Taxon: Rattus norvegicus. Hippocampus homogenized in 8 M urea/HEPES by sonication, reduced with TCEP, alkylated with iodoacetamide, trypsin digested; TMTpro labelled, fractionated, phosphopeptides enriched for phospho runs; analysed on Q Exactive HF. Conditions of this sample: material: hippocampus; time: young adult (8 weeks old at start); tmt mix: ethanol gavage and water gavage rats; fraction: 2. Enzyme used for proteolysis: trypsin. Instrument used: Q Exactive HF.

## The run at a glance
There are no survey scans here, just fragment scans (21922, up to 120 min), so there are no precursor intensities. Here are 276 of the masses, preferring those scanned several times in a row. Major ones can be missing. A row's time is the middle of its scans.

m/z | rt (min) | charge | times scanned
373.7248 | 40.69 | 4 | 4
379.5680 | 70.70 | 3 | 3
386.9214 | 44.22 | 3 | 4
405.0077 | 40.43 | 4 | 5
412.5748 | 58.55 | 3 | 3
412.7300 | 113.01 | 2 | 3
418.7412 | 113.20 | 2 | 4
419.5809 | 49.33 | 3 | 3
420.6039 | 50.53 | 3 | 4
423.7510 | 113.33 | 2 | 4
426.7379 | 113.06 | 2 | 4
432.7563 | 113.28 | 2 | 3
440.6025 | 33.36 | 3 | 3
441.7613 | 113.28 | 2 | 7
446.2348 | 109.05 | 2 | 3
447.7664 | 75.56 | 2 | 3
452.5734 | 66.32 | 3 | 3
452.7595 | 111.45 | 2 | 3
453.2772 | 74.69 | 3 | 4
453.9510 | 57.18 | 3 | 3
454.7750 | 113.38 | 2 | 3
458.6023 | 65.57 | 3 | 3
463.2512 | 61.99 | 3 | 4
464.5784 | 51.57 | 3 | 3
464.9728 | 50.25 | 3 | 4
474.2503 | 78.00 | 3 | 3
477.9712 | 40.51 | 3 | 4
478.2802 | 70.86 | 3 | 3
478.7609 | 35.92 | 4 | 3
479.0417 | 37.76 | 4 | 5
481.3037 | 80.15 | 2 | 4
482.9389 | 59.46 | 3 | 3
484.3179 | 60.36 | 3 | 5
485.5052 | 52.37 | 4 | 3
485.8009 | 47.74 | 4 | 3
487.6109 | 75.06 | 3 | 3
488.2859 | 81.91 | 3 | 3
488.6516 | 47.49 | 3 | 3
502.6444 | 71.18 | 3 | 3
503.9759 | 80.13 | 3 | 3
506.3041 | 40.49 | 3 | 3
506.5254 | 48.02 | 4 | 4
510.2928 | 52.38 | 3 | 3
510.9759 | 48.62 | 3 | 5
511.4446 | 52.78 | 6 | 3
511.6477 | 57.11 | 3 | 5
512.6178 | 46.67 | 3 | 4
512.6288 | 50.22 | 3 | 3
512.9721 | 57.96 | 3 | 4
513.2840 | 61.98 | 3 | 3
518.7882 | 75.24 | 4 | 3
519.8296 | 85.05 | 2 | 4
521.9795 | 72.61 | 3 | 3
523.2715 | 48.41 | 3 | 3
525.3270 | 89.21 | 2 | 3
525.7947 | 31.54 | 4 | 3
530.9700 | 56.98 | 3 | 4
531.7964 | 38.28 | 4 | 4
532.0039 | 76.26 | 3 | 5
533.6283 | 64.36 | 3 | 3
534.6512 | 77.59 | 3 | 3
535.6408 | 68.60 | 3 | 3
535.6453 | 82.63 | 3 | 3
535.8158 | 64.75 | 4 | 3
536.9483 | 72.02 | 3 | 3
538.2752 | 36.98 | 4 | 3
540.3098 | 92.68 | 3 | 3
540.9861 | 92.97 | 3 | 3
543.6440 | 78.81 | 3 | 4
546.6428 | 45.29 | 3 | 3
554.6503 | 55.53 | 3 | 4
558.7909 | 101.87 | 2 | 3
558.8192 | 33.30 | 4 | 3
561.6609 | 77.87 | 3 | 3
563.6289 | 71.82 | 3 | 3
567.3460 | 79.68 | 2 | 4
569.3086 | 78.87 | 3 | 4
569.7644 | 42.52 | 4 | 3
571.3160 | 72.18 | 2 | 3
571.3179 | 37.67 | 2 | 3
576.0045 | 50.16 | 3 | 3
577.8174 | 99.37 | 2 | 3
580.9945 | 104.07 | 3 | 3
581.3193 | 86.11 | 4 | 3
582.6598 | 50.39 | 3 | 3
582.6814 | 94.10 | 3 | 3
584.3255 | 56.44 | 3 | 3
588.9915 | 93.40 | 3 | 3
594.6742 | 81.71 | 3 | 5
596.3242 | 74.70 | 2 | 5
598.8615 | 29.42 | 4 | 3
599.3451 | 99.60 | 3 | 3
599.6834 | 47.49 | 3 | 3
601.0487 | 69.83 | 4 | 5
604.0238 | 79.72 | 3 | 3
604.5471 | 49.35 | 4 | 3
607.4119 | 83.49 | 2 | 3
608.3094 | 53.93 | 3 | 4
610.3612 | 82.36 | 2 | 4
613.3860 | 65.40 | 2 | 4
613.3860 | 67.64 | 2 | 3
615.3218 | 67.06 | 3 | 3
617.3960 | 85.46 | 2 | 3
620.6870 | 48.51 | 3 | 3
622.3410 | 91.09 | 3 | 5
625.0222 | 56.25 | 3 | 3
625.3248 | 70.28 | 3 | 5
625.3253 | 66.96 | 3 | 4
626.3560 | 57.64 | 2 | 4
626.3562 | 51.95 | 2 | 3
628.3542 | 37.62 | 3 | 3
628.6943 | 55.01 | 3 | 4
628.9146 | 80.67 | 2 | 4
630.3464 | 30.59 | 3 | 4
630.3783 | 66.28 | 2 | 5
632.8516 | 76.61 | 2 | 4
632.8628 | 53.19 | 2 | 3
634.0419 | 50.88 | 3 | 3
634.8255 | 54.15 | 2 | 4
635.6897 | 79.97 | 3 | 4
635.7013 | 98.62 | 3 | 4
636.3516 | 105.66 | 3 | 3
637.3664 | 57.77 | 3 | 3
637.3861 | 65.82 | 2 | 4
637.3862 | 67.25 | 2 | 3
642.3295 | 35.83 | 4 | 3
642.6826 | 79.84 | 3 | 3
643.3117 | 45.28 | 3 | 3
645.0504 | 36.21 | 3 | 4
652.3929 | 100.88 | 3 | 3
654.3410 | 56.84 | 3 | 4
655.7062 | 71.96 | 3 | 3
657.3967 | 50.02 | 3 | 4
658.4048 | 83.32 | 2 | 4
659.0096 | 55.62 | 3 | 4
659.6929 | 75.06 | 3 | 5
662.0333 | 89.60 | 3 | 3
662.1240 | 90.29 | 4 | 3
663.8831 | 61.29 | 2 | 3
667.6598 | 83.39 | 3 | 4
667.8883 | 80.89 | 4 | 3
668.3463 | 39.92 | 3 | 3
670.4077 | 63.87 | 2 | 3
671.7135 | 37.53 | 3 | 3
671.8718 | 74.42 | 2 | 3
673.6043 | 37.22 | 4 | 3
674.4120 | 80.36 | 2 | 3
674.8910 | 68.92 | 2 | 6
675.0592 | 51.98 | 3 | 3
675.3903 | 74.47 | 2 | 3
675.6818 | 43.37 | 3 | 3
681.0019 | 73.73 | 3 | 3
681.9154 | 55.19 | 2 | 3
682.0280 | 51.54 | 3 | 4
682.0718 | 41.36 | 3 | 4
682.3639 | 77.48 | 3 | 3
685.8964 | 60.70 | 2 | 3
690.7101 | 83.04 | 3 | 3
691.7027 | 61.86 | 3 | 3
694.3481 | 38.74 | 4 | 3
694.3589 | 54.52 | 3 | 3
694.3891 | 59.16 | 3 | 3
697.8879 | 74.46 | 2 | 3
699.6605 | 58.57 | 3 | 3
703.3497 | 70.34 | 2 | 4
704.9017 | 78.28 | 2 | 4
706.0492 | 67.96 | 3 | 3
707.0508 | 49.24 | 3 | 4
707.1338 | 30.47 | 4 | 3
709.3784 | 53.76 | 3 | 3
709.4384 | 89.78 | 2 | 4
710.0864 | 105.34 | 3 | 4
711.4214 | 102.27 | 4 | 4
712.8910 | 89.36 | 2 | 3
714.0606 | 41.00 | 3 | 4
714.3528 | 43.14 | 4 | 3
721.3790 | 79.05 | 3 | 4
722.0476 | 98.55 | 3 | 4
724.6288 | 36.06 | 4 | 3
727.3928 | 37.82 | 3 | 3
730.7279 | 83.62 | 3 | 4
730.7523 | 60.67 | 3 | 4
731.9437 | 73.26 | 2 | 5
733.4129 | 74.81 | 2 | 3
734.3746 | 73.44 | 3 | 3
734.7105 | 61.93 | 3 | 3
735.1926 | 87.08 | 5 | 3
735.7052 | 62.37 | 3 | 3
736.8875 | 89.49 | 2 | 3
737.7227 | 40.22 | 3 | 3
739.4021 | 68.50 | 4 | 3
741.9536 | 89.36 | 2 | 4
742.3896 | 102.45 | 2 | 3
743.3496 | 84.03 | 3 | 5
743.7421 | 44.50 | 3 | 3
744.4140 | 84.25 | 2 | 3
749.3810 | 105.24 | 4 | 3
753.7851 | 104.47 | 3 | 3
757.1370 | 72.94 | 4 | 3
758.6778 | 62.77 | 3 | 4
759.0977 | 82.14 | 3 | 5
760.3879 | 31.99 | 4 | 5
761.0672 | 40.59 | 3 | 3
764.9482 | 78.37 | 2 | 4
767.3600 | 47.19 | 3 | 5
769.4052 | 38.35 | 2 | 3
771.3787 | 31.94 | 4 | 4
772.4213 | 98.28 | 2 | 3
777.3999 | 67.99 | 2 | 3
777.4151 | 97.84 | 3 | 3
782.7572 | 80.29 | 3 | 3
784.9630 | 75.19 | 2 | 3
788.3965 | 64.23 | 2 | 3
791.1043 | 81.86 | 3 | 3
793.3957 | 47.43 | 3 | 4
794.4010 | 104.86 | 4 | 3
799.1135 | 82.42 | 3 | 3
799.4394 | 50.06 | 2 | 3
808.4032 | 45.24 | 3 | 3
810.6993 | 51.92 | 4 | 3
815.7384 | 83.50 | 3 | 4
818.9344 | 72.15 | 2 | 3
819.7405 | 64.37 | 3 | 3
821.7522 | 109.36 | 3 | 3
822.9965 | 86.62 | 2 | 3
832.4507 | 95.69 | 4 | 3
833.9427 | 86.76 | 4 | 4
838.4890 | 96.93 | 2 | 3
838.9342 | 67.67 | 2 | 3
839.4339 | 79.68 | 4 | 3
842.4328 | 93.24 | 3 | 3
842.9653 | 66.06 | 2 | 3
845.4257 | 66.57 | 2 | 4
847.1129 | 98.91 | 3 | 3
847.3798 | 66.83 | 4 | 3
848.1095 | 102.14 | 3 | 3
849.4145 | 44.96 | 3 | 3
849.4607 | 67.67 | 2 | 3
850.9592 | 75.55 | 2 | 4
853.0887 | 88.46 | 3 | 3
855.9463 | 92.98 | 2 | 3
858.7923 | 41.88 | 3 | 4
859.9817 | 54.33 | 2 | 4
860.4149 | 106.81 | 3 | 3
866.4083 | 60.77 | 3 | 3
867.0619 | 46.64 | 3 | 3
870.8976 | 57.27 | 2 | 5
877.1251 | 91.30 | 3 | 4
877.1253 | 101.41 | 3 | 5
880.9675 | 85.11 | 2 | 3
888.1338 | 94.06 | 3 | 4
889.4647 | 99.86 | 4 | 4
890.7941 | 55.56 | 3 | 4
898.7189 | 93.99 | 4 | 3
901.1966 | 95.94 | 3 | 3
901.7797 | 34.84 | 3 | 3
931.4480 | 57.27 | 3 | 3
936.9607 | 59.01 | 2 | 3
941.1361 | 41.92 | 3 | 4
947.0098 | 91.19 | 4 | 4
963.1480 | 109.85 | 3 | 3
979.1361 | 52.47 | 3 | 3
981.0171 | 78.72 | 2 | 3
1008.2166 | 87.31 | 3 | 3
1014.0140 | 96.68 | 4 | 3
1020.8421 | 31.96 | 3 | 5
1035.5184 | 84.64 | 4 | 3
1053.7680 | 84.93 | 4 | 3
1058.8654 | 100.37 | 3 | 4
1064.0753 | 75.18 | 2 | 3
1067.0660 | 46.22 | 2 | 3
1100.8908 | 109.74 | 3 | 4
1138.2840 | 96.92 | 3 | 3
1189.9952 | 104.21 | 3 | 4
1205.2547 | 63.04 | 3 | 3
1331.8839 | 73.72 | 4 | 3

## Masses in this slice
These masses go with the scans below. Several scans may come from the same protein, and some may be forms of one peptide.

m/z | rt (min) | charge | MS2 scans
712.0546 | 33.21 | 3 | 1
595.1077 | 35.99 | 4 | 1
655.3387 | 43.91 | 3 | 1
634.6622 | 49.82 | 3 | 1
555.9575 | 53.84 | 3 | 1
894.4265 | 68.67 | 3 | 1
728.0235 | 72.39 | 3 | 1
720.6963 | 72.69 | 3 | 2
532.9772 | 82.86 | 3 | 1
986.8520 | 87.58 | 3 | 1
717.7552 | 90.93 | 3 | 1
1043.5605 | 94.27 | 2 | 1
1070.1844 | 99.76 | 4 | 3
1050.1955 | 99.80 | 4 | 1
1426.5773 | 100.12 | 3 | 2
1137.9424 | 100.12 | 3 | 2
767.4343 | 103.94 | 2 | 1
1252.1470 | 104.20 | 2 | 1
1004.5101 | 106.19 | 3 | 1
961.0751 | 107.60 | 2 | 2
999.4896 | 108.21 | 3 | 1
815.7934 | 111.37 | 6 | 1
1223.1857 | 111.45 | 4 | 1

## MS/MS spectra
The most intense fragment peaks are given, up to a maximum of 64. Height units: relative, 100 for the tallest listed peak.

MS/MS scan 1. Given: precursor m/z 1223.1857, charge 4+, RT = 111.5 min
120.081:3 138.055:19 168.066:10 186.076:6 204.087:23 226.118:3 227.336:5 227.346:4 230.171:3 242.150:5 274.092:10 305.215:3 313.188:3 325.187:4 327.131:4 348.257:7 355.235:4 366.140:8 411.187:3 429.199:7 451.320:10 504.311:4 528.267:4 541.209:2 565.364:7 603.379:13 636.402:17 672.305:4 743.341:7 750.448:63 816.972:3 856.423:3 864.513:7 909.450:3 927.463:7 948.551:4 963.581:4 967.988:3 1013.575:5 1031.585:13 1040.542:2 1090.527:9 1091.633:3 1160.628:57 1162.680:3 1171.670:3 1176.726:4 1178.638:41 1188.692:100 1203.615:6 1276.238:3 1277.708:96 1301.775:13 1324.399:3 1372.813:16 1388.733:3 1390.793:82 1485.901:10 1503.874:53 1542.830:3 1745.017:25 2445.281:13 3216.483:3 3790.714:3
Call: (tmtpro)-AQVFPTTEVLLQLASDALPNDMTLALAYLLALPQVLDANK(tmtpro)
Certainty: 90%
Competing matches: none close
Fragment matches:
ion	m/z
y1	451.32
y2	565.36
y3	636.40
y5	864.51
y6	963.58
y7	1091.63
y8	1188.69
y9	1301.78
y10	1372.81
y11	1485.90
b2	504.31
b3	603.38
b4	750.45
b6	948.55
b8	1178.64
b9	1277.71
b10	1390.79
b11	1503.87
b13	1745.02
y8-NH3	1171.67
b7-H2O	1031.59
b8-H2O	1160.63
a1	348.26
int. PQ	226.12
int. LQ	242.15
int. QLA	313.19
int. LPN	325.19
int. PND	327.13
int. LLQ	355.24
int. PTTE	429.20
int. PTTEV	528.27
int. PNDMTL	672.31
imm(F)	120.08
cleaved tag	305.22

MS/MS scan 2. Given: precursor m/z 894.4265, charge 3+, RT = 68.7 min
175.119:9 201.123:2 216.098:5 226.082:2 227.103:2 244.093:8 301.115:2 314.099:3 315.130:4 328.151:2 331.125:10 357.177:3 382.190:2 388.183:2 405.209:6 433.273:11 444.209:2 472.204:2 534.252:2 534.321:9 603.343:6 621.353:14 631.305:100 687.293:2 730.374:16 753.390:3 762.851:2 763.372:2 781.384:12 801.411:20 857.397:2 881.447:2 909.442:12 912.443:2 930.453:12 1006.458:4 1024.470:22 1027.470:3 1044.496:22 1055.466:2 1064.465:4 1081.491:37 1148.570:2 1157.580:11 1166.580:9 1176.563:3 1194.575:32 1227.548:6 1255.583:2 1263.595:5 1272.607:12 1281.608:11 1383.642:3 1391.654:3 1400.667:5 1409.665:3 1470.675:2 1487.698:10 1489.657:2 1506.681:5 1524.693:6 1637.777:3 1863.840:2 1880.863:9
Call: (tmtpro)-QTSC(cam)QDGLSQDLNEAVPETER
Certainty: 99%
Competing matches: none close
Fragment matches:
ion	m/z
y1	175.12
y3	405.21
y4	534.25
y5	631.31
y6	730.37
y7	801.41
y8	930.45
y9	1044.50
y10	1157.58
y11	1272.61
y12	1400.67
y13	1487.70
b1	433.27
b2	534.32
b3	621.35
b4	781.38
b5	909.44
b6	1024.47
b7	1081.49
b8	1194.58
b9	1281.61
b10	1409.67
b11	1524.69
b12	1637.78
b14	1880.86
y3-NH3	388.18
y6-NH3^2+	357.18
y8-H2O	912.44
y9-NH3	1027.47
y11-NH3	1255.58
y12-NH3	1383.64
y13-NH3	1470.68
b3-H2O	603.34
b4-H2O	763.37
b6-H2O	1006.46
b7-NH3	1064.47
b8-H2O	1176.56
b9-H2O	1263.60
b10-H2O	1391.65
b11-H2O	1506.68
b14-NH3	1863.84
a4	753.39
a5	881.45
a8	1166.58
int. LS	201.12
int. SQ	216.10
int. PE	227.10
int. QD	244.09
int. QDG	301.12
int. NEA	315.13
int. PET	328.15
int. SQD	331.13
int. LSQD	444.21
int. DLNE	472.20

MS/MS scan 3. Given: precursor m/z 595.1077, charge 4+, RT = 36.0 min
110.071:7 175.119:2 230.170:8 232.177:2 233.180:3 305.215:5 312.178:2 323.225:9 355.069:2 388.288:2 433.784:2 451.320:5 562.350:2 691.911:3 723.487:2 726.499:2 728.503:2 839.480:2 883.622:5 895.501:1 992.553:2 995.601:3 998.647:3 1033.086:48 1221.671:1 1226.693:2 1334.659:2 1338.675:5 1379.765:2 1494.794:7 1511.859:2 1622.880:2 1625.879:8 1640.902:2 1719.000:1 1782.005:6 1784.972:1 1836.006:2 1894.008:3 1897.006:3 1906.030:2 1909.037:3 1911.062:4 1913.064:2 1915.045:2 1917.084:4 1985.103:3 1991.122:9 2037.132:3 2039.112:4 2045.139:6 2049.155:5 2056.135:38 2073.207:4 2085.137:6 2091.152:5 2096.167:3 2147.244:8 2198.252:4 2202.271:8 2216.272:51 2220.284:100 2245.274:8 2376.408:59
Call: (tmtpro)-K(tmtpro)EEGPTEDK(tmtpro)K(tmtpro)
Certainty: 90%
Competing matches: none close
Fragment matches:
ion	m/z
y1	451.32
y2	883.62
y3	998.65
y7^2+	691.91
y8	1511.86
y9	1640.90
b2^2+	433.78
b3	995.60
b7	1379.77
b8	1494.79
y9-H2O	1622.88
cleaved tag	305.22

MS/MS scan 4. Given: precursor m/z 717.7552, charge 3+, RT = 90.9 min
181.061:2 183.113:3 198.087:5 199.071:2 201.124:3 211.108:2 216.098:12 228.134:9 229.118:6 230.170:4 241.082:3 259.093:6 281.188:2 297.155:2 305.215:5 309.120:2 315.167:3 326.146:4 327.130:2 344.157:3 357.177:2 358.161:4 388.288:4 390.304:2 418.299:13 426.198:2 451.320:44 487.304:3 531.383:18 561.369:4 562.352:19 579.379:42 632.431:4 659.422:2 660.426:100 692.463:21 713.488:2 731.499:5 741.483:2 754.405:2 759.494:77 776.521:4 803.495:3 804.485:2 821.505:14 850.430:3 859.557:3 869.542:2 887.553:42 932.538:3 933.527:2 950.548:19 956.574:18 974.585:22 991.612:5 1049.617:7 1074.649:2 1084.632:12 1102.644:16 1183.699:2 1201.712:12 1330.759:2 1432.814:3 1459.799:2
Call: (tmtpro)-LLEVQSQVEELQK(tmtpro)
Certainty: 99%
Competing matches: none close
Fragment matches:
ion	m/z
y1	451.32
y2	579.38
y3	692.46
y4	821.51
y5	950.55
y6	1049.62
b1	418.30
b2	531.38
b3	660.43
b4	759.49
b5	887.55
b6	974.59
b7	1102.64
b8	1201.71
b9	1330.76
b10	1459.80
y2-H2O	561.37
y2-NH3	562.35
y4-H2O	803.50
y4-NH3	804.49
y5-H2O	932.54
y5-NH3	933.53
b4-H2O	741.48
b5-H2O	869.54
b6-H2O	956.57
b7-H2O	1084.63
b8-H2O	1183.70
a1	390.30
a3	632.43
a4	731.50
a5	859.56
a7	1074.65
int. QS-H2O	198.09
int. EV-CO	201.12
int. EV-H2O	211.11
int. QS	216.10
int. VQ	228.13
int. EV	229.12
int. EE-H2O	241.08
int. EE	259.09
int. VQS-H2O	297.16
int. VQS	315.17
int. QSQ-H2O	326.15
int. QSQ	344.16
int. EVQ	357.18
int. VEE	358.16
cleaved tag	305.22

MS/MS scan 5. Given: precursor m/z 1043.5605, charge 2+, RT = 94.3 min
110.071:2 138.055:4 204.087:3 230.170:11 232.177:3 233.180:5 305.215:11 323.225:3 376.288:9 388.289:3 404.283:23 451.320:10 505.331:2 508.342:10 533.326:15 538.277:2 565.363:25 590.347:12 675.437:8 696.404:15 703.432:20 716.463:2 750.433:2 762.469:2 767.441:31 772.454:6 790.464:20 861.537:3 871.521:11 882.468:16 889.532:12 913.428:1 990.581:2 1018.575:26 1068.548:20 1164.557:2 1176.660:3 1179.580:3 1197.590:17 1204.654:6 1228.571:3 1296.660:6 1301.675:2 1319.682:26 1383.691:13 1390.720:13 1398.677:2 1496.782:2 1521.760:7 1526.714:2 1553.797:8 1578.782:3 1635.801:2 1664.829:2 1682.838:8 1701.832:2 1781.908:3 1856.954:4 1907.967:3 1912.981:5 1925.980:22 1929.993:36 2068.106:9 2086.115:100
Call: (tmtpro)-VEGLSVEWDAMGGK(tmtpro)
Certainty: 99%
Competing matches: none close
Fragment matches:
ion	m/z
y1	451.32
y2	508.34
y3	565.36
y4	696.40
y5	767.44
y6	882.47
y7	1068.55
y8	1197.59
y9	1296.66
y10	1383.69
y11	1496.78
y12	1553.80
y13	1682.84
b1	404.28
b2	533.33
b3	590.35
b4	703.43
b5	790.46
b6	889.53
b7	1018.58
b8	1204.65
b9	1319.68
b10	1390.72
b11	1521.76
b12	1578.78
b13	1635.80
y8-H2O	1179.58
y13-H2O	1664.83
b5-H2O	772.45
b6-H2O	871.52
b9-H2O	1301.68
a1	376.29
a2	505.33
a4	675.44
a5	762.47
a6	861.54
a7	990.58
a8	1176.66
parent	2086.12
cleaved tag	305.22

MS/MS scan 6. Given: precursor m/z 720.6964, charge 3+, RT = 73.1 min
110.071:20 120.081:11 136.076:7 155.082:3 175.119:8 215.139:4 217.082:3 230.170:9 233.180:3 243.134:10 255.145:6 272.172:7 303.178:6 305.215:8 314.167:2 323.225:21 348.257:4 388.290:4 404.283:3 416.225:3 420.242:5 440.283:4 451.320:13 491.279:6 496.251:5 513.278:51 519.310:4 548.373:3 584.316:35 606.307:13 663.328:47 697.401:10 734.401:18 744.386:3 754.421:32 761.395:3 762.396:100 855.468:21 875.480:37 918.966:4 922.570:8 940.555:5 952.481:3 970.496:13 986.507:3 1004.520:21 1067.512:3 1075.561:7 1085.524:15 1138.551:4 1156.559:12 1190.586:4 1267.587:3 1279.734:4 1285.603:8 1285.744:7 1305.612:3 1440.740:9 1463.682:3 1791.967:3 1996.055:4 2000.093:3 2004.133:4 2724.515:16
Call: (tmtpro)-DADGVLEADDTGIAPGSPR
Certainty: 99%
Competing matches: none close
Fragment matches:
ion	m/z
y1	175.12
y2	272.17
y4	416.23
y5	513.28
y6	584.32
y7	697.40
y8	754.42
y9	855.47
y10	970.50
y11	1085.52
y12	1156.56
y13	1285.60
b1	420.24
b2	491.28
b3	606.31
b4	663.33
b5	762.40
b6	875.48
b7	1004.52
b8	1075.56
b9	1190.59
b10	1305.61
b12	1463.68
y2-NH3	255.15
y5-NH3	496.25
y10-H2O	952.48
y11-H2O	1067.51
y12-H2O	1138.55
y13-H2O	1267.59
b5-H2O	744.39
b7-H2O	986.51
a5	734.40
int. PG	155.08
int. LE-CO	215.14
int. DT	217.08
int. LE	243.13
cleaved tag	305.22

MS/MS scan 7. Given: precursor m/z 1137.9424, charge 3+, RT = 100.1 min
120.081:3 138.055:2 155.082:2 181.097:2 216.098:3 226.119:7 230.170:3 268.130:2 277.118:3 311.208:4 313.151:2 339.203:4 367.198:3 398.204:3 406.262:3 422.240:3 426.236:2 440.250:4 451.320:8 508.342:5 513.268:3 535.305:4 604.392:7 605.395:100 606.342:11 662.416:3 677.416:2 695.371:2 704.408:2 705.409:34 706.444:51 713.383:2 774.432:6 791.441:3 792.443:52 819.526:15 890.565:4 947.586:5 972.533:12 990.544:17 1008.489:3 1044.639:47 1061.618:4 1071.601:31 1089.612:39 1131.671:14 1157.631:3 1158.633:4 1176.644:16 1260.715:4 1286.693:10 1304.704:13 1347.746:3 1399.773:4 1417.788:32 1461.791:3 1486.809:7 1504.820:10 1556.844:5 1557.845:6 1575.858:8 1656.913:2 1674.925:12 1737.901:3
Call: (tmtpro)-TEAVSPTVSQLSAVFENSESPGAITPGK(tmtpro)
Certainty: 99%
Competing matches: none close
Fragment matches:
ion	m/z
y1	451.32
y2	508.34
y3	605.40
y4	706.44
y5	819.53
y6	890.57
y7	947.59
y8	1044.64
y9	1131.67
y10	1260.72
y11	1347.75
y12	1461.79
y14	1737.90
b1	406.26
b2	535.31
b3	606.34
b4	705.41
b5	792.44
b7	990.54
b8	1089.61
b9	1176.64
b10	1304.70
b11	1417.79
b12	1504.82
b13	1575.86
b14	1674.93
b5-H2O	774.43
b7-H2O	972.53
b8-H2O	1071.60
b9-H2O	1158.63
b10-H2O	1286.69
b11-H2O	1399.77
b12-H2O	1486.81
b13-H2O	1557.85
b14-H2O	1656.91
a4	677.42
a8	1061.62
int. PG	155.08
int. SQ	216.10
int. PGA	226.12
int. FE	277.12
int. SPGA	313.15
int. PGAI	339.20
int. PGAIT	440.25
int. PTVSQ	513.27
imm(F)	120.08

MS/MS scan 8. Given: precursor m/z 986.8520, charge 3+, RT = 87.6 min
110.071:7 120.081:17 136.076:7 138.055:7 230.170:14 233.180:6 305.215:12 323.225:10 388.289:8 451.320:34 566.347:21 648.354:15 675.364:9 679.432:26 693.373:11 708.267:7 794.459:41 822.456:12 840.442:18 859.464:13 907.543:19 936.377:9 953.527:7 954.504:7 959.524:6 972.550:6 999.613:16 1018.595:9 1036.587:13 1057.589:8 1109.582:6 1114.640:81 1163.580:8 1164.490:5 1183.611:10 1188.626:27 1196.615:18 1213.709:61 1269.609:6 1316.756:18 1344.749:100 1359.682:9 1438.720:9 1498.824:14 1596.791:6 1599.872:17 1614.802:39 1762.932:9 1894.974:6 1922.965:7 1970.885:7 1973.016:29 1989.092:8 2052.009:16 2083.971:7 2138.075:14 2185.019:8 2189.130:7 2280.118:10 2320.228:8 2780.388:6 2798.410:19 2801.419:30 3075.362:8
Call: (tmtpro)-FK(tmtpro)DDVMPGTYC(cam)EIDLDK(tmtpro)
Certainty: 99%
Competing matches: none close
Fragment matches:
ion	m/z
y1	451.32
y2	566.35
y3	679.43
y4	794.46
y5	907.54
y6	1036.59
y7	1196.62
y8	1359.68
y11	1614.80
b3	999.61
b4	1114.64
b5	1213.71
b6	1344.75
b8	1498.82
b9	1599.87
b10	1762.93
b11	1922.97
b12	2052.01
b14	2280.12
y11-H2O	1596.79
a6	1316.76
a11	1894.97
int. PGTYC(cam)E	708.27
imm(F)	120.08
imm(Y)	136.08
cleaved tag	305.22

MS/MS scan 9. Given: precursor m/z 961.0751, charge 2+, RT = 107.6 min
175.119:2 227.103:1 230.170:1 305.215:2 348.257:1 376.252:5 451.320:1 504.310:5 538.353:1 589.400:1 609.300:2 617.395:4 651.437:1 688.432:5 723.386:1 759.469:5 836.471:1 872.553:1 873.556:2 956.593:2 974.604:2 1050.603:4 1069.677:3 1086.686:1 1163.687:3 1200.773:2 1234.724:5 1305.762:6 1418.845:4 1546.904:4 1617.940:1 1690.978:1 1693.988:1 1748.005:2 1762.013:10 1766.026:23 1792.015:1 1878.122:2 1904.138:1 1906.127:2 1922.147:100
Call: (tmtpro)-AQLAAITLIIGTFER
Certainty: 99%
Competing matches: none close
Fragment matches:
ion	m/z
y1	175.12
y5	609.30
b1	376.25
b2	504.31
b3	617.40
b4	688.43
b5	759.47
b6	872.55
b8	1086.69
a1	348.26
a3	589.40
cleaved tag	305.22

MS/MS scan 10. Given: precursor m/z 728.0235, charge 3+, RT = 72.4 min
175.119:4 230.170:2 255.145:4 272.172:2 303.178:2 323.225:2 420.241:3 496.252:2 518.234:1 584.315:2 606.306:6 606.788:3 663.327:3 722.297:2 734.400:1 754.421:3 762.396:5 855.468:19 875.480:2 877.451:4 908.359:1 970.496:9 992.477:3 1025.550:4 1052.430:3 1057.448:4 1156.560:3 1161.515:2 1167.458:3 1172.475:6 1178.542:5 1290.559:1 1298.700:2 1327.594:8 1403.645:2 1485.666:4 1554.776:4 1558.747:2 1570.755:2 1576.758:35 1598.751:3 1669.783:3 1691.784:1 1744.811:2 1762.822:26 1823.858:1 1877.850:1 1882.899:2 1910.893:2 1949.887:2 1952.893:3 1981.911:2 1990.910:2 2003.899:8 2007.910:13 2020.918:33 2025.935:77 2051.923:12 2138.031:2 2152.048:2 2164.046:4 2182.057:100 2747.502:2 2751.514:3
Against scan 6, this peptide measures about 21.98 Da heavier. Recurring here: scan 6's b6, y1, y2, y6, y8, y9, y10 and y12. Shifted by that mass: scan 6's b10 to 1327.59, b12 to 1485.67.
Call: (tmtpro)-DADGVLEADDTGIAPGSPR and a sodium ion in place of a proton (+21.982 Da), position not fixed by the fragments
Certainty: 90%
Competing matches: none close
Fragment matches:
ion	m/z
y1	175.12
y2	272.17
y6	584.32
y8	754.42
y9	855.47
y10	970.50
y12	1156.56
y16	1576.76
y17	1691.78
y18	1762.82
b1	420.24
b3	606.31
b4	663.33
b5	762.40
b6	875.48
b10	1327.59
b12	1485.67
b13	1598.75
b14	1669.78
b16	1823.86
b17	1910.89
y2-NH3	255.15
y5-NH3	496.25
y13-NH3	1290.56
y14-NH3	1403.65
y16-H2O	1558.75
y18-H2O	1744.81
a5	734.40
a13	1570.76
a17	1882.90
parent	2182.06

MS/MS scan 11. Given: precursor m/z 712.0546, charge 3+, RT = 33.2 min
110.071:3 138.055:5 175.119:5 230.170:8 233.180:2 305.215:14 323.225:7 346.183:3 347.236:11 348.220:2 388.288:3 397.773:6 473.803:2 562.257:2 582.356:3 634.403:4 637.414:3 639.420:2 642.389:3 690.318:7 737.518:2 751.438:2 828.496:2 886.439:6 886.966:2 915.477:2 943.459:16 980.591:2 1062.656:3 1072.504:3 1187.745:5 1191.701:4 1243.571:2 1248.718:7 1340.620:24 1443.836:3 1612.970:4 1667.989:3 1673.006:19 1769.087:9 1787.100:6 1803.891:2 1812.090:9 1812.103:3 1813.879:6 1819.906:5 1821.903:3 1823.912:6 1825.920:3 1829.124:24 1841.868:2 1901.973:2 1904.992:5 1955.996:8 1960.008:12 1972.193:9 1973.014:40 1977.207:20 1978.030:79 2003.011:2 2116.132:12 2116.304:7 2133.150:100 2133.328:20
Call: (tmtpro)-GK(tmtpro)PGNEGPVGASEGNR
Certainty: 99%
Competing matches: none close
Fragment matches:
ion	m/z
y1	175.12
y3	346.18
y5	562.26
y7	690.32
y9	886.44
y10	943.46
y11	1072.50
y13	1243.57
y14	1340.62
y15^2+	886.97
b2^2+	397.77
b5	1062.66
b6	1191.70
b7	1248.72
b10^2+	751.44
cleaved tag	305.22

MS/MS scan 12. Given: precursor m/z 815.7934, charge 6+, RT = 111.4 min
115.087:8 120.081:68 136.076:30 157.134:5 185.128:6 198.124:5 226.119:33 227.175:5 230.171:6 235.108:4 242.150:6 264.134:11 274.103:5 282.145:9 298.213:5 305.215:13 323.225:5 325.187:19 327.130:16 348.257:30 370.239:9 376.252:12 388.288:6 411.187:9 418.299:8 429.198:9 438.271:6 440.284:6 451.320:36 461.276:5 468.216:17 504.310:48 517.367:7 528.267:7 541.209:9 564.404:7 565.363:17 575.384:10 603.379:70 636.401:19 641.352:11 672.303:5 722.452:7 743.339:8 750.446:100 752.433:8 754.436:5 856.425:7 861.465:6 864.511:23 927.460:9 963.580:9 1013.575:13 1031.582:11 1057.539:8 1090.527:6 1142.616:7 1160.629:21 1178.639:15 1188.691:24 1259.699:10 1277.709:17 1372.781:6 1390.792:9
Same neutral mass as scan 1, in a different charge state and at about the same time. Recurring here: that scan's b9, b10, y1, y2, y3, y5, y6 and y8.
Call: (tmtpro)-AQVFPTTEVLLQLASDALPNDMTLALAYLLALPQVLDANK(tmtpro)
Certainty: 90%
Competing matches: none close
Fragment matches:
ion	m/z
y1	451.32
y2	565.36
y3	636.40
y5	864.51
y6	963.58
y8	1188.69
b1	376.25
b2	504.31
b3	603.38
b4	750.45
b8	1178.64
b9	1277.71
b10	1390.79
b7-H2O	1031.58
b8-H2O	1160.63
b9-H2O	1259.70
b10-H2O	1372.78
a1	348.26
a3	575.38
a4	722.45
int. LA-CO	157.13
int. LA	185.13
int. PQ-CO	198.12
int. PQ	226.12
int. LL	227.18
int. AY	235.11
int. LQ	242.15
int. ASD	274.10
int. LAL	298.21
int. LPN	325.19
int. PND	327.13
int. PTTE	429.20
int. LPQV	438.27
int. LAYL	461.28
int. PTTEV	528.27
int. PTTEVL	641.35
int. PNDMTL	672.30
imm(F)	120.08
imm(Y)	136.08
cleaved tag	305.22

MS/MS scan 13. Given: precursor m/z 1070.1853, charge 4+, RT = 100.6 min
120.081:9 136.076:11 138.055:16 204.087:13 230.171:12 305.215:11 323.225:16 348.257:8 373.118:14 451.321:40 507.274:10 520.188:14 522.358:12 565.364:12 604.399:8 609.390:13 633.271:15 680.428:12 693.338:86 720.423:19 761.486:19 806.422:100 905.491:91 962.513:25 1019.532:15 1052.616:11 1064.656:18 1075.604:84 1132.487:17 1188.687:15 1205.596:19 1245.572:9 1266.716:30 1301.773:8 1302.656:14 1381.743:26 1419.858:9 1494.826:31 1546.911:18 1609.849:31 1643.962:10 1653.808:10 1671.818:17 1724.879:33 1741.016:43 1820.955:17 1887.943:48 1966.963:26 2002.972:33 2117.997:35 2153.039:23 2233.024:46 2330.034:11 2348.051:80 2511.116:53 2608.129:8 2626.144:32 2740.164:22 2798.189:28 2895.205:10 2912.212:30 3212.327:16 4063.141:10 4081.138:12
Call: (tmtpro)-SDADLVGGGEDGDDY(ph)DDDDY(ph)DDIDSDRFPVNK(tmtpro)
Certainty: 99%
Competing matches: none close
Fragment matches:
ion	m/z
y1	451.32
y2	565.36
y4	761.49
y6	1064.66
y8	1266.72
y9	1381.74
y10	1494.83
y11	1609.85
y12	1724.88
b2	507.27
b4	693.34
b5	806.42
b6	905.49
b7	962.51
b8	1019.53
b10	1205.60
imm(F)	120.08
imm(Y)	136.08
cleaved tag	305.22

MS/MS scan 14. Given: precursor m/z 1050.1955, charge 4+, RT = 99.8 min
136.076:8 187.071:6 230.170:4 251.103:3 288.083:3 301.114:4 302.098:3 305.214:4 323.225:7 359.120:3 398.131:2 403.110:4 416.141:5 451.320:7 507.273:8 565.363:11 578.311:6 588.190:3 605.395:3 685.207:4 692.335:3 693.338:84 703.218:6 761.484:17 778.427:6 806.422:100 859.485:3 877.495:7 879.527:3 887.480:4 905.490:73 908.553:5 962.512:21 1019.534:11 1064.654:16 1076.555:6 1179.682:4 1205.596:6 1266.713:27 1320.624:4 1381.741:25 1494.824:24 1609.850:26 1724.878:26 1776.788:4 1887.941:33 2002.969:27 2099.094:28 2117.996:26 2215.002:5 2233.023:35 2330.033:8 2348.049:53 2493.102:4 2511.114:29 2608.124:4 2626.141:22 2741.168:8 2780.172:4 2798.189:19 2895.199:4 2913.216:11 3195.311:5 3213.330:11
Relative to scan 13, this peptide measures about 79.96 Da lighter. Shared peaks include that scan's y2, y4, y6, y8, y9, y10, y11 and y12.
Call: (tmtpro)-SDADLVGGGEDGDDY(ph)DDDDYDDIDSDRFPVNK(tmtpro)
Certainty: 98%
Competing matches: none close
Fragment matches:
ion	m/z
y1	451.32
y2	565.36
y4	761.48
y5	908.55
y6	1064.65
y7	1179.68
y8	1266.71
y9	1381.74
y10	1494.82
y11	1609.85
y12	1724.88
y13	1887.94
y14	2002.97
y15	2118.00
y16	2233.02
y17	2348.05
b2	507.27
b3	578.31
b4	693.34
b5	806.42
b6	905.49
b7	962.51
b8	1019.53
b9	1076.56
b10	1205.60
b11	1320.62
y16-H2O	2215.00
y17-H2O	2330.03
b6-H2O	887.48
a5	778.43
a6	877.50
int. DA	187.07
int. DGD	288.08
int. GGGE	301.11
int. DAD	302.10
int. GGED	359.12
int. DGDD	403.11
imm(Y)	136.08
cleaved tag	305.21

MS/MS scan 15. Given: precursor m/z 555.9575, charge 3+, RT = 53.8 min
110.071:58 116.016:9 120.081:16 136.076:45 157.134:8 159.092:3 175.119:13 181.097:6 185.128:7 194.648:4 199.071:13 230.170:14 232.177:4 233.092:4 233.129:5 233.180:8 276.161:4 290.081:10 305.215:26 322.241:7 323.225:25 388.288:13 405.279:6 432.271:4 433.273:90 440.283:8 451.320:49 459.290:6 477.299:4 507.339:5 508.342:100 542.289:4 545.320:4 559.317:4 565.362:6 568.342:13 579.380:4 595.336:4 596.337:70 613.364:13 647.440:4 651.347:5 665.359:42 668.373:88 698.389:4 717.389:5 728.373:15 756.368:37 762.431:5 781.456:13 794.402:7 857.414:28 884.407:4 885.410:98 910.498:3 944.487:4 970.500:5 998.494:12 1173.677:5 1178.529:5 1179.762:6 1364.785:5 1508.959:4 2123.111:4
Call: (tmtpro)-YQC(cam)ELC(cam)GK(tmtpro)
Certainty: 30%
Competing matches: (tmtpro)-YQC(cam)LEC(cam)GK(tmtpro), probability 20%; (tmtpro)-YQC(cam)IEC(cam)GK(tmtpro), probability 20%
Fragment matches (first sequence):
ion	m/z
y1	451.32
y2	508.34
y3	668.37
y4	781.46
y5	910.50
b2	596.34
b3	756.37
b4	885.41
b5	998.49
y3-NH3	651.35
a1	440.28
a2	568.34
a3	728.37
a4	857.41
a5	970.50
int. C(cam)E	290.08
imm(Y)	136.08
cleaved tag	305.22

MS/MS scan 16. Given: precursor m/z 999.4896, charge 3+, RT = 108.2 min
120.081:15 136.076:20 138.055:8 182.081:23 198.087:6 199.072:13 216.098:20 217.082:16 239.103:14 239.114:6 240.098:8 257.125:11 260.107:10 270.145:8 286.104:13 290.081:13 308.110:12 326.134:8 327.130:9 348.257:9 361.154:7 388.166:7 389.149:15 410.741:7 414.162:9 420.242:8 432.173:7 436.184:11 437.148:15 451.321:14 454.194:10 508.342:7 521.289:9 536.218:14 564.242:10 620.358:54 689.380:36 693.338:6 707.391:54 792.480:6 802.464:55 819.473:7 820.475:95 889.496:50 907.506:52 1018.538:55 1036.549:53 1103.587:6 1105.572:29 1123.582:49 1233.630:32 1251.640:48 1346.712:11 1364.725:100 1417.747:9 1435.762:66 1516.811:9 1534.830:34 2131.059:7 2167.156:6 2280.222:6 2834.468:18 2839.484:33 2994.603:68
Call: (tmtpro)-DTVSISESQLAVFC(cam)EVLTMQQSGY
Certainty: 99%
Competing matches: none close
Fragment matches:
ion	m/z
y1	182.08
y2	239.10
y3	326.13
y4	454.19
b1	420.24
b2	521.29
b3	620.36
b4	707.39
b5	820.48
b6	907.51
b7	1036.55
b8	1123.58
b9	1251.64
b10	1364.73
b11	1435.76
b12	1534.83
y4-H2O	436.18
y5-H2O	564.24
b4-H2O	689.38
b5-H2O	802.46
b6-H2O	889.50
b7-H2O	1018.54
b8-H2O	1105.57
b9-H2O	1233.63
b10-H2O	1346.71
b11-H2O	1417.75
b12-H2O	1516.81
a5	792.48
int. SQ-H2O	198.09
int. SE-H2O	199.07
int. SQ	216.10
int. SE	217.08
int. QQ	257.13
int. MQ	260.11
int. C(cam)E	290.08
int. TMQ	361.15
int. MQQ	388.17
int. C(cam)EV	389.15
int. SESQ	432.17
int. FC(cam)E	437.15
int. VFC(cam)E	536.22
imm(F)	120.08
imm(Y)	136.08

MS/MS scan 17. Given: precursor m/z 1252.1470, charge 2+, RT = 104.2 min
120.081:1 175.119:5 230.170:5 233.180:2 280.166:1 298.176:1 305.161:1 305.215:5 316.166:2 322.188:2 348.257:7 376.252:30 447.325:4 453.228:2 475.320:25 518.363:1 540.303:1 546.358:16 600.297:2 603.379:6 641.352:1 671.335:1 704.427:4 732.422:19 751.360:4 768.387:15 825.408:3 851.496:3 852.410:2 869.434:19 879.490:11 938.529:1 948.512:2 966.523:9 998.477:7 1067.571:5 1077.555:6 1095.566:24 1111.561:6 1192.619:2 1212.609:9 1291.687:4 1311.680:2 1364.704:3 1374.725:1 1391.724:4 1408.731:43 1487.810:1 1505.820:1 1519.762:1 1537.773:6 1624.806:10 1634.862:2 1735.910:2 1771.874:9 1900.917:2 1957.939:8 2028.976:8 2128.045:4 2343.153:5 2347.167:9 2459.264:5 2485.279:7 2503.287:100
Call: (tmtpro)-AVAGEFSEPVTLETPAFMFR
Certainty: 99%
Competing matches: none close
Fragment matches:
ion	m/z
y1	175.12
y2	322.19
y3	453.23
y4	600.30
y5	671.34
y6	768.39
y7	869.43
y8	998.48
y9	1111.56
y10	1212.61
y11	1311.68
y12	1408.73
y13	1537.77
y14	1624.81
y15	1771.87
y16	1900.92
y17	1957.94
y18	2028.98
y19	2128.05
b1	376.25
b2	475.32
b3	546.36
b4	603.38
b5	732.42
b6	879.49
b7	966.52
b8	1095.57
b9	1192.62
b10	1291.69
b12	1505.82
b13	1634.86
b14	1735.91
y2-NH3	305.16
y6-NH3	751.36
y7-NH3	852.41
y13-H2O	1519.76
b7-H2O	948.51
b8-H2O	1077.56
b11-H2O	1374.73
b12-H2O	1487.81
a1	348.26
a2	447.33
a3	518.36
a5	704.43
a6	851.50
a7	938.53
a8	1067.57
parent	2503.29
int. PVT-H2O	280.17
int. PVT	298.18
int. PAF	316.17
int. PVTLE	540.30
int. PVTLET	641.35
imm(F)	120.08
cleaved tag	305.22

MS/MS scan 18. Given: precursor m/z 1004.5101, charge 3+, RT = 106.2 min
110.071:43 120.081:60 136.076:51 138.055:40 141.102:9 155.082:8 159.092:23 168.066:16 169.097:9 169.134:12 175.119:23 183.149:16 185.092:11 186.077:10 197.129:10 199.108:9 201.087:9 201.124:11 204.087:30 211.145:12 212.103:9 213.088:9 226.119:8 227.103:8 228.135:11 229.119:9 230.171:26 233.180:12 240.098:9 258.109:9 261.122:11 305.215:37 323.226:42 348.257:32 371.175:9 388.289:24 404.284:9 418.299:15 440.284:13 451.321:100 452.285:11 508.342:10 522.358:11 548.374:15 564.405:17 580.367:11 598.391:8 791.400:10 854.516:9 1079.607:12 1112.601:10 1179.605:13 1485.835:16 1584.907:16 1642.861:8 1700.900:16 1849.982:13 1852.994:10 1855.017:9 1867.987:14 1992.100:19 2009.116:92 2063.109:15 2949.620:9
Call: unassigned

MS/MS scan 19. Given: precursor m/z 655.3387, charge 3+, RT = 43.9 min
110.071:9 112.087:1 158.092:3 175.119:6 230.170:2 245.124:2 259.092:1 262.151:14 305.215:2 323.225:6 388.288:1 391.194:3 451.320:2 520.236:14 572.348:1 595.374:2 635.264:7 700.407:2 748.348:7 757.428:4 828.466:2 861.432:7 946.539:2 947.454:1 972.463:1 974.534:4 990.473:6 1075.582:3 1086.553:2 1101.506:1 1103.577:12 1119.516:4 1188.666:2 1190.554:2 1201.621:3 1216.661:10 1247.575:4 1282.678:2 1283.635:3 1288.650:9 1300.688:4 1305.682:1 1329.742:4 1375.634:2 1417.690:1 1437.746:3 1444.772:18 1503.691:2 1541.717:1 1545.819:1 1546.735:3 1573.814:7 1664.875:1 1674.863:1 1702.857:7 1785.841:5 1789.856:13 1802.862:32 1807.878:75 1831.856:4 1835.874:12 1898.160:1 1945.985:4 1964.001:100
Call: (tmtpro)-RQQGAEELLDEESR
Certainty: 99%
Competing matches: none close
Fragment matches:
ion	m/z
y1	175.12
y2	262.15
y3	391.19
y4	520.24
y5	635.26
y6	748.35
y7	861.43
y8	990.47
y9	1119.52
y10	1190.55
y11	1247.58
y12	1375.63
y13	1503.69
b6	974.53
b7	1103.58
b8	1216.66
b9	1329.74
b10	1444.77
b11	1573.81
b12	1702.86
y1-NH3	158.09
y2-NH3	245.12
y8-H2O	972.46
y9-H2O	1101.51
b2-NH3	572.35
b3-NH3	700.41
b4-NH3	757.43
b5-NH3	828.47
b7-NH3	1086.55
a6	946.54
a7	1075.58
a8	1188.67
a11	1545.82
a12	1674.86
parent	1964.00
imm(R-NH3)	112.09
cleaved tag	305.22

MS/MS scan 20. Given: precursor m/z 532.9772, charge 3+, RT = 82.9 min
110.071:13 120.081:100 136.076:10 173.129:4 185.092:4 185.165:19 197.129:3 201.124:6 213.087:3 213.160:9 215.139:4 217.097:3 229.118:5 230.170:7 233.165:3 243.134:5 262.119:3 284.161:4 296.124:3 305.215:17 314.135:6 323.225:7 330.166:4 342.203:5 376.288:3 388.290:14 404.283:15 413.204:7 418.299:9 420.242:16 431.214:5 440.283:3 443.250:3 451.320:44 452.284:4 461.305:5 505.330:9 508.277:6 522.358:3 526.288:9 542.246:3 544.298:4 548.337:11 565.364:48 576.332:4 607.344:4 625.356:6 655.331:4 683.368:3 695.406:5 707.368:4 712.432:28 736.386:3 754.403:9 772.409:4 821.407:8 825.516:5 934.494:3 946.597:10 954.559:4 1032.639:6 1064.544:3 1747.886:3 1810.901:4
Call: VLETTVEIFNK(tmtpro)
Certainty: 99%
Competing matches: none close
Fragment matches:
ion	m/z
y1	451.32
y2	565.36
y3	712.43
y4	825.52
y5	954.56
b2	213.16
b3	342.20
b4	443.25
b5	544.30
b7	772.41
y2-NH3	548.34
y3-NH3	695.41
b5-H2O	526.29
b6-H2O	625.36
b7-H2O	754.40
a2	185.17
int. TV-CO	173.13
int. TV	201.12
int. LE-CO	215.14
int. VE	229.12
int. LE	243.13
int. FN	262.12
int. TVE	330.17
int. ETTV	431.21
imm(F)	120.08
cleaved tag	305.22

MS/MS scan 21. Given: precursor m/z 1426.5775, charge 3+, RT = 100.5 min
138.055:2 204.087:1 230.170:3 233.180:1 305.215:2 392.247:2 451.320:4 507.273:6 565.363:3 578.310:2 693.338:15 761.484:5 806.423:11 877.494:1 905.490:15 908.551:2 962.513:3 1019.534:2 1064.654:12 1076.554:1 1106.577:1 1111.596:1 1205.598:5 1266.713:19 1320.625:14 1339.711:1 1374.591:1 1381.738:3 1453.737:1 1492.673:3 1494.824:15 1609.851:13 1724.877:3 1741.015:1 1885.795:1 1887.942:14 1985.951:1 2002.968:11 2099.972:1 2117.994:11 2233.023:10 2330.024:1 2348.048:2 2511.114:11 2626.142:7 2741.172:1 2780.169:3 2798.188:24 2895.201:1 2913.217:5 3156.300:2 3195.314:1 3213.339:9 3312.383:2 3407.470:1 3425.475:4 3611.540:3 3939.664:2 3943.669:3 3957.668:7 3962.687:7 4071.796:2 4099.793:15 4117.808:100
Same neutral mass as scan 13, in a different charge state and at about the same time. Recurring here: that scan's y2, y4, y6, y8, y9, y10, y11 and y12.
Call: (tmtpro)-SDADLVGGGEDGDDY(ph)DDDDY(ph)DDIDSDRFPVNK(tmtpro)
Certainty: 99%
Competing matches: none close
Fragment matches:
ion	m/z
y1	451.32
y2	565.36
y4	761.48
y5	908.55
y6	1064.65
y8	1266.71
y9	1381.74
y10	1494.82
y11	1609.85
y12	1724.88
b1	392.25
b2	507.27
b3	578.31
b4	693.34
b5	806.42
b6	905.49
b7	962.51
b8	1019.53
b9	1076.55
b10	1205.60
b11	1320.63
b13	1492.67
a6	877.49
cleaved tag	305.22

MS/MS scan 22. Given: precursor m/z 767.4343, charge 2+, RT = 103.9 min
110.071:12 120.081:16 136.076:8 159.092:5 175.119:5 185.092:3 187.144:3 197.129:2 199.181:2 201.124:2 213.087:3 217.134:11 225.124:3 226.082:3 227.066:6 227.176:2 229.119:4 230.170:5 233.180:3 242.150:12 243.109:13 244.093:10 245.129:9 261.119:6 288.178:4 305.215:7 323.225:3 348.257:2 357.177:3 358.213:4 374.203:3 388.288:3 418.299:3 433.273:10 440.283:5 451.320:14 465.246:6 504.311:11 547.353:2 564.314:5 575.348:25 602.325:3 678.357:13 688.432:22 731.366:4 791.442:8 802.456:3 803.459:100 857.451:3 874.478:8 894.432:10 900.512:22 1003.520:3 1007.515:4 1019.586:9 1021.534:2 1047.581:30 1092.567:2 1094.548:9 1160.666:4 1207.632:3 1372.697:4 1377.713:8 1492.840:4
Call: (tmtpro)-QAALDPFILQN
Certainty: 99%
Competing matches: none close
Fragment matches:
ion	m/z
y2	261.12
y3	374.20
b1	433.27
b2	504.31
b3	575.35
b4	688.43
b5	803.46
b6	900.51
b7	1047.58
b8	1160.67
y2-H2O	243.11
y2-NH3	244.09
y3-NH3	357.18
a3	547.35
a7	1019.59
int. DP-CO	185.09
int. IL-CO	199.18
int. LD-CO	201.12
int. DP	213.09
int. PF-CO	217.13
int. IL	227.18
int. LD	229.12
int. LQ	242.15
int. PF	245.13
int. PFI	358.21
imm(F)	120.08
cleaved tag	305.22

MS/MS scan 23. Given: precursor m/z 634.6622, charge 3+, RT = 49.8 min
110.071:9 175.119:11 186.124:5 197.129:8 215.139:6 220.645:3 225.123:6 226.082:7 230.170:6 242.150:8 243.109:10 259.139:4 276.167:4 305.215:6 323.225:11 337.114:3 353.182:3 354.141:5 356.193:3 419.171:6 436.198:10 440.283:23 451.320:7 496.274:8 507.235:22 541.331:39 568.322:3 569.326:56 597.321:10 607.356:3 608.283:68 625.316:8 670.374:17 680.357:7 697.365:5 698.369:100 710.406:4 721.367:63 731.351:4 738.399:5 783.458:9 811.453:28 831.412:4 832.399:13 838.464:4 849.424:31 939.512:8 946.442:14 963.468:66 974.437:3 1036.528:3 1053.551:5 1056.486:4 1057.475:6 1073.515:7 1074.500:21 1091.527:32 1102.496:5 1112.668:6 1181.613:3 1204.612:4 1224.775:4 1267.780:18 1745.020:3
Call: (tmtpro)-TYELQNQLTAC(cam)TR
Certainty: 99%
Competing matches: none close
Fragment matches:
ion	m/z
y1	175.12
y2	276.17
y3	436.20
y4	507.24
y5	608.28
y6	721.37
y7	849.42
y8	963.47
y9	1091.53
y10	1204.61
b2	569.33
b3	698.37
b4	811.45
b5	939.51
b6	1053.55
b7	1181.61
y2-NH3	259.14
y3-NH3	419.17
y7-H2O	831.41
y7-NH3	832.40
y8-NH3	946.44
y9-H2O	1073.52
y9-NH3	1074.50
b3-H2O	680.36
b6-NH3	1036.53
a2	541.33
a3	670.37
a4	783.46
int. LT-H2O	197.13
int. LT	215.14
int. LQ	242.15
int. QN	243.11
int. LQN	356.19
cleaved tag	305.22

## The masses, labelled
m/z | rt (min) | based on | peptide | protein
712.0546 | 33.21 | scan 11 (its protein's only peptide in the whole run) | (tmtpro)-GK(tmtpro)PGNEGPVGASEGNR | Zbtb4 (rests on one peptide)
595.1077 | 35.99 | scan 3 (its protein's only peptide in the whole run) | (tmtpro)-K(tmtpro)EEGPTEDK(tmtpro)K(tmtpro) | Syne2 (rests on one peptide)
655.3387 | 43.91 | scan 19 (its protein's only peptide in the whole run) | (tmtpro)-RQQGAEELLDEESR | Ccdc93 (rests on one peptide)
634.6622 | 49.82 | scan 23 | (tmtpro)-TYELQNQLTAC(cam)TR | Fsd1
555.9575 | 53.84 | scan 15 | (tmtpro)-YQC(cam)ELC(cam)GK(tmtpro) (only a guess) | -
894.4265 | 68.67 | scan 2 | (tmtpro)-QTSC(cam)QDGLSQDLNEAVPETER | Ppp1r9a
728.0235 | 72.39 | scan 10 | (tmtpro)-DADGVLEADDTGIAPGSPR with a sodium ion in place of a proton (+21.982 Da) (unlocalised) | Ptprz1
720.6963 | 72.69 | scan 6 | (tmtpro)-DADGVLEADDTGIAPGSPR | Ptprz1
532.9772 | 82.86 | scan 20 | VLETTVEIFNK(tmtpro) | Vps35
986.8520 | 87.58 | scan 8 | (tmtpro)-FK(tmtpro)DDVMPGTYC(cam)EIDLDK(tmtpro) | Tm9sf3
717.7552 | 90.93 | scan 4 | (tmtpro)-LLEVQSQVEELQK(tmtpro) | Hook3
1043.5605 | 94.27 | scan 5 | (tmtpro)-VEGLSVEWDAMGGK(tmtpro) | Fsd1
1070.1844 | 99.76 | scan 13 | (tmtpro)-SDADLVGGGEDGDDY(ph)DDDDY(ph)DDIDSDRFPVNK(tmtpro) | Ptprz1
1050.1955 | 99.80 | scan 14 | (tmtpro)-SDADLVGGGEDGDDY(ph)DDDDYDDIDSDRFPVNK(tmtpro) | Ptprz1
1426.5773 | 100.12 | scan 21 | (tmtpro)-SDADLVGGGEDGDDY(ph)DDDDY(ph)DDIDSDRFPVNK(tmtpro) | Ptprz1
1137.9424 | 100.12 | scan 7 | (tmtpro)-TEAVSPTVSQLSAVFENSESPGAITPGK(tmtpro) | Ppp1r9a
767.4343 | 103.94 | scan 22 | (tmtpro)-QAALDPFILQN | Ptprz1
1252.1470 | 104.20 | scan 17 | (tmtpro)-AVAGEFSEPVTLETPAFMFR | Fsd1
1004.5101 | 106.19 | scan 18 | unknown | -
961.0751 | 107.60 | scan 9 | (tmtpro)-AQLAAITLIIGTFER | Vps35
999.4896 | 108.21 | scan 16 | (tmtpro)-DTVSISESQLAVFC(cam)EVLTMQQSGY | Ptprz1
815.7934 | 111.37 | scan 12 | (tmtpro)-AQVFPTTEVLLQLASDALPNDMTLALAYLLALPQVLDANK(tmtpro) | Nbas
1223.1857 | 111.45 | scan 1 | (tmtpro)-AQVFPTTEVLLQLASDALPNDMTLALAYLLALPQVLDANK(tmtpro) | Nbas

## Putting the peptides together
- Scans 2 and 7: 2 peptides of Neurabin-1 (Ppp1r9a, O35867). These scans cover residues 195-222 and 858-878 of its 1095 residues.
- Scans 5, 17 and 23: 3 peptides of Fibronectin type III and SPRY domain-containing protein 1 (Fsd1, A0A9K3Y875). These scans cover residues 77-89, 252-271 and 283-296 of its 496 residues.
- Scans 6, 10, 13, 14, 16, 21 and 22: 4 peptides of Receptor-type tyrosine-protein phosphatase zeta (Ptprz1, Q62656). These scans cover residues 209-219, 251-274, 1416-1447 and 1578-1596 of its 2316 residues.
- Scans 9 and 20: 2 peptides of Vacuolar protein sorting-associated protein 35 (Vps35, A0A8I6AI89). These scans cover residues 372-382 and 623-637 of its 796 residues.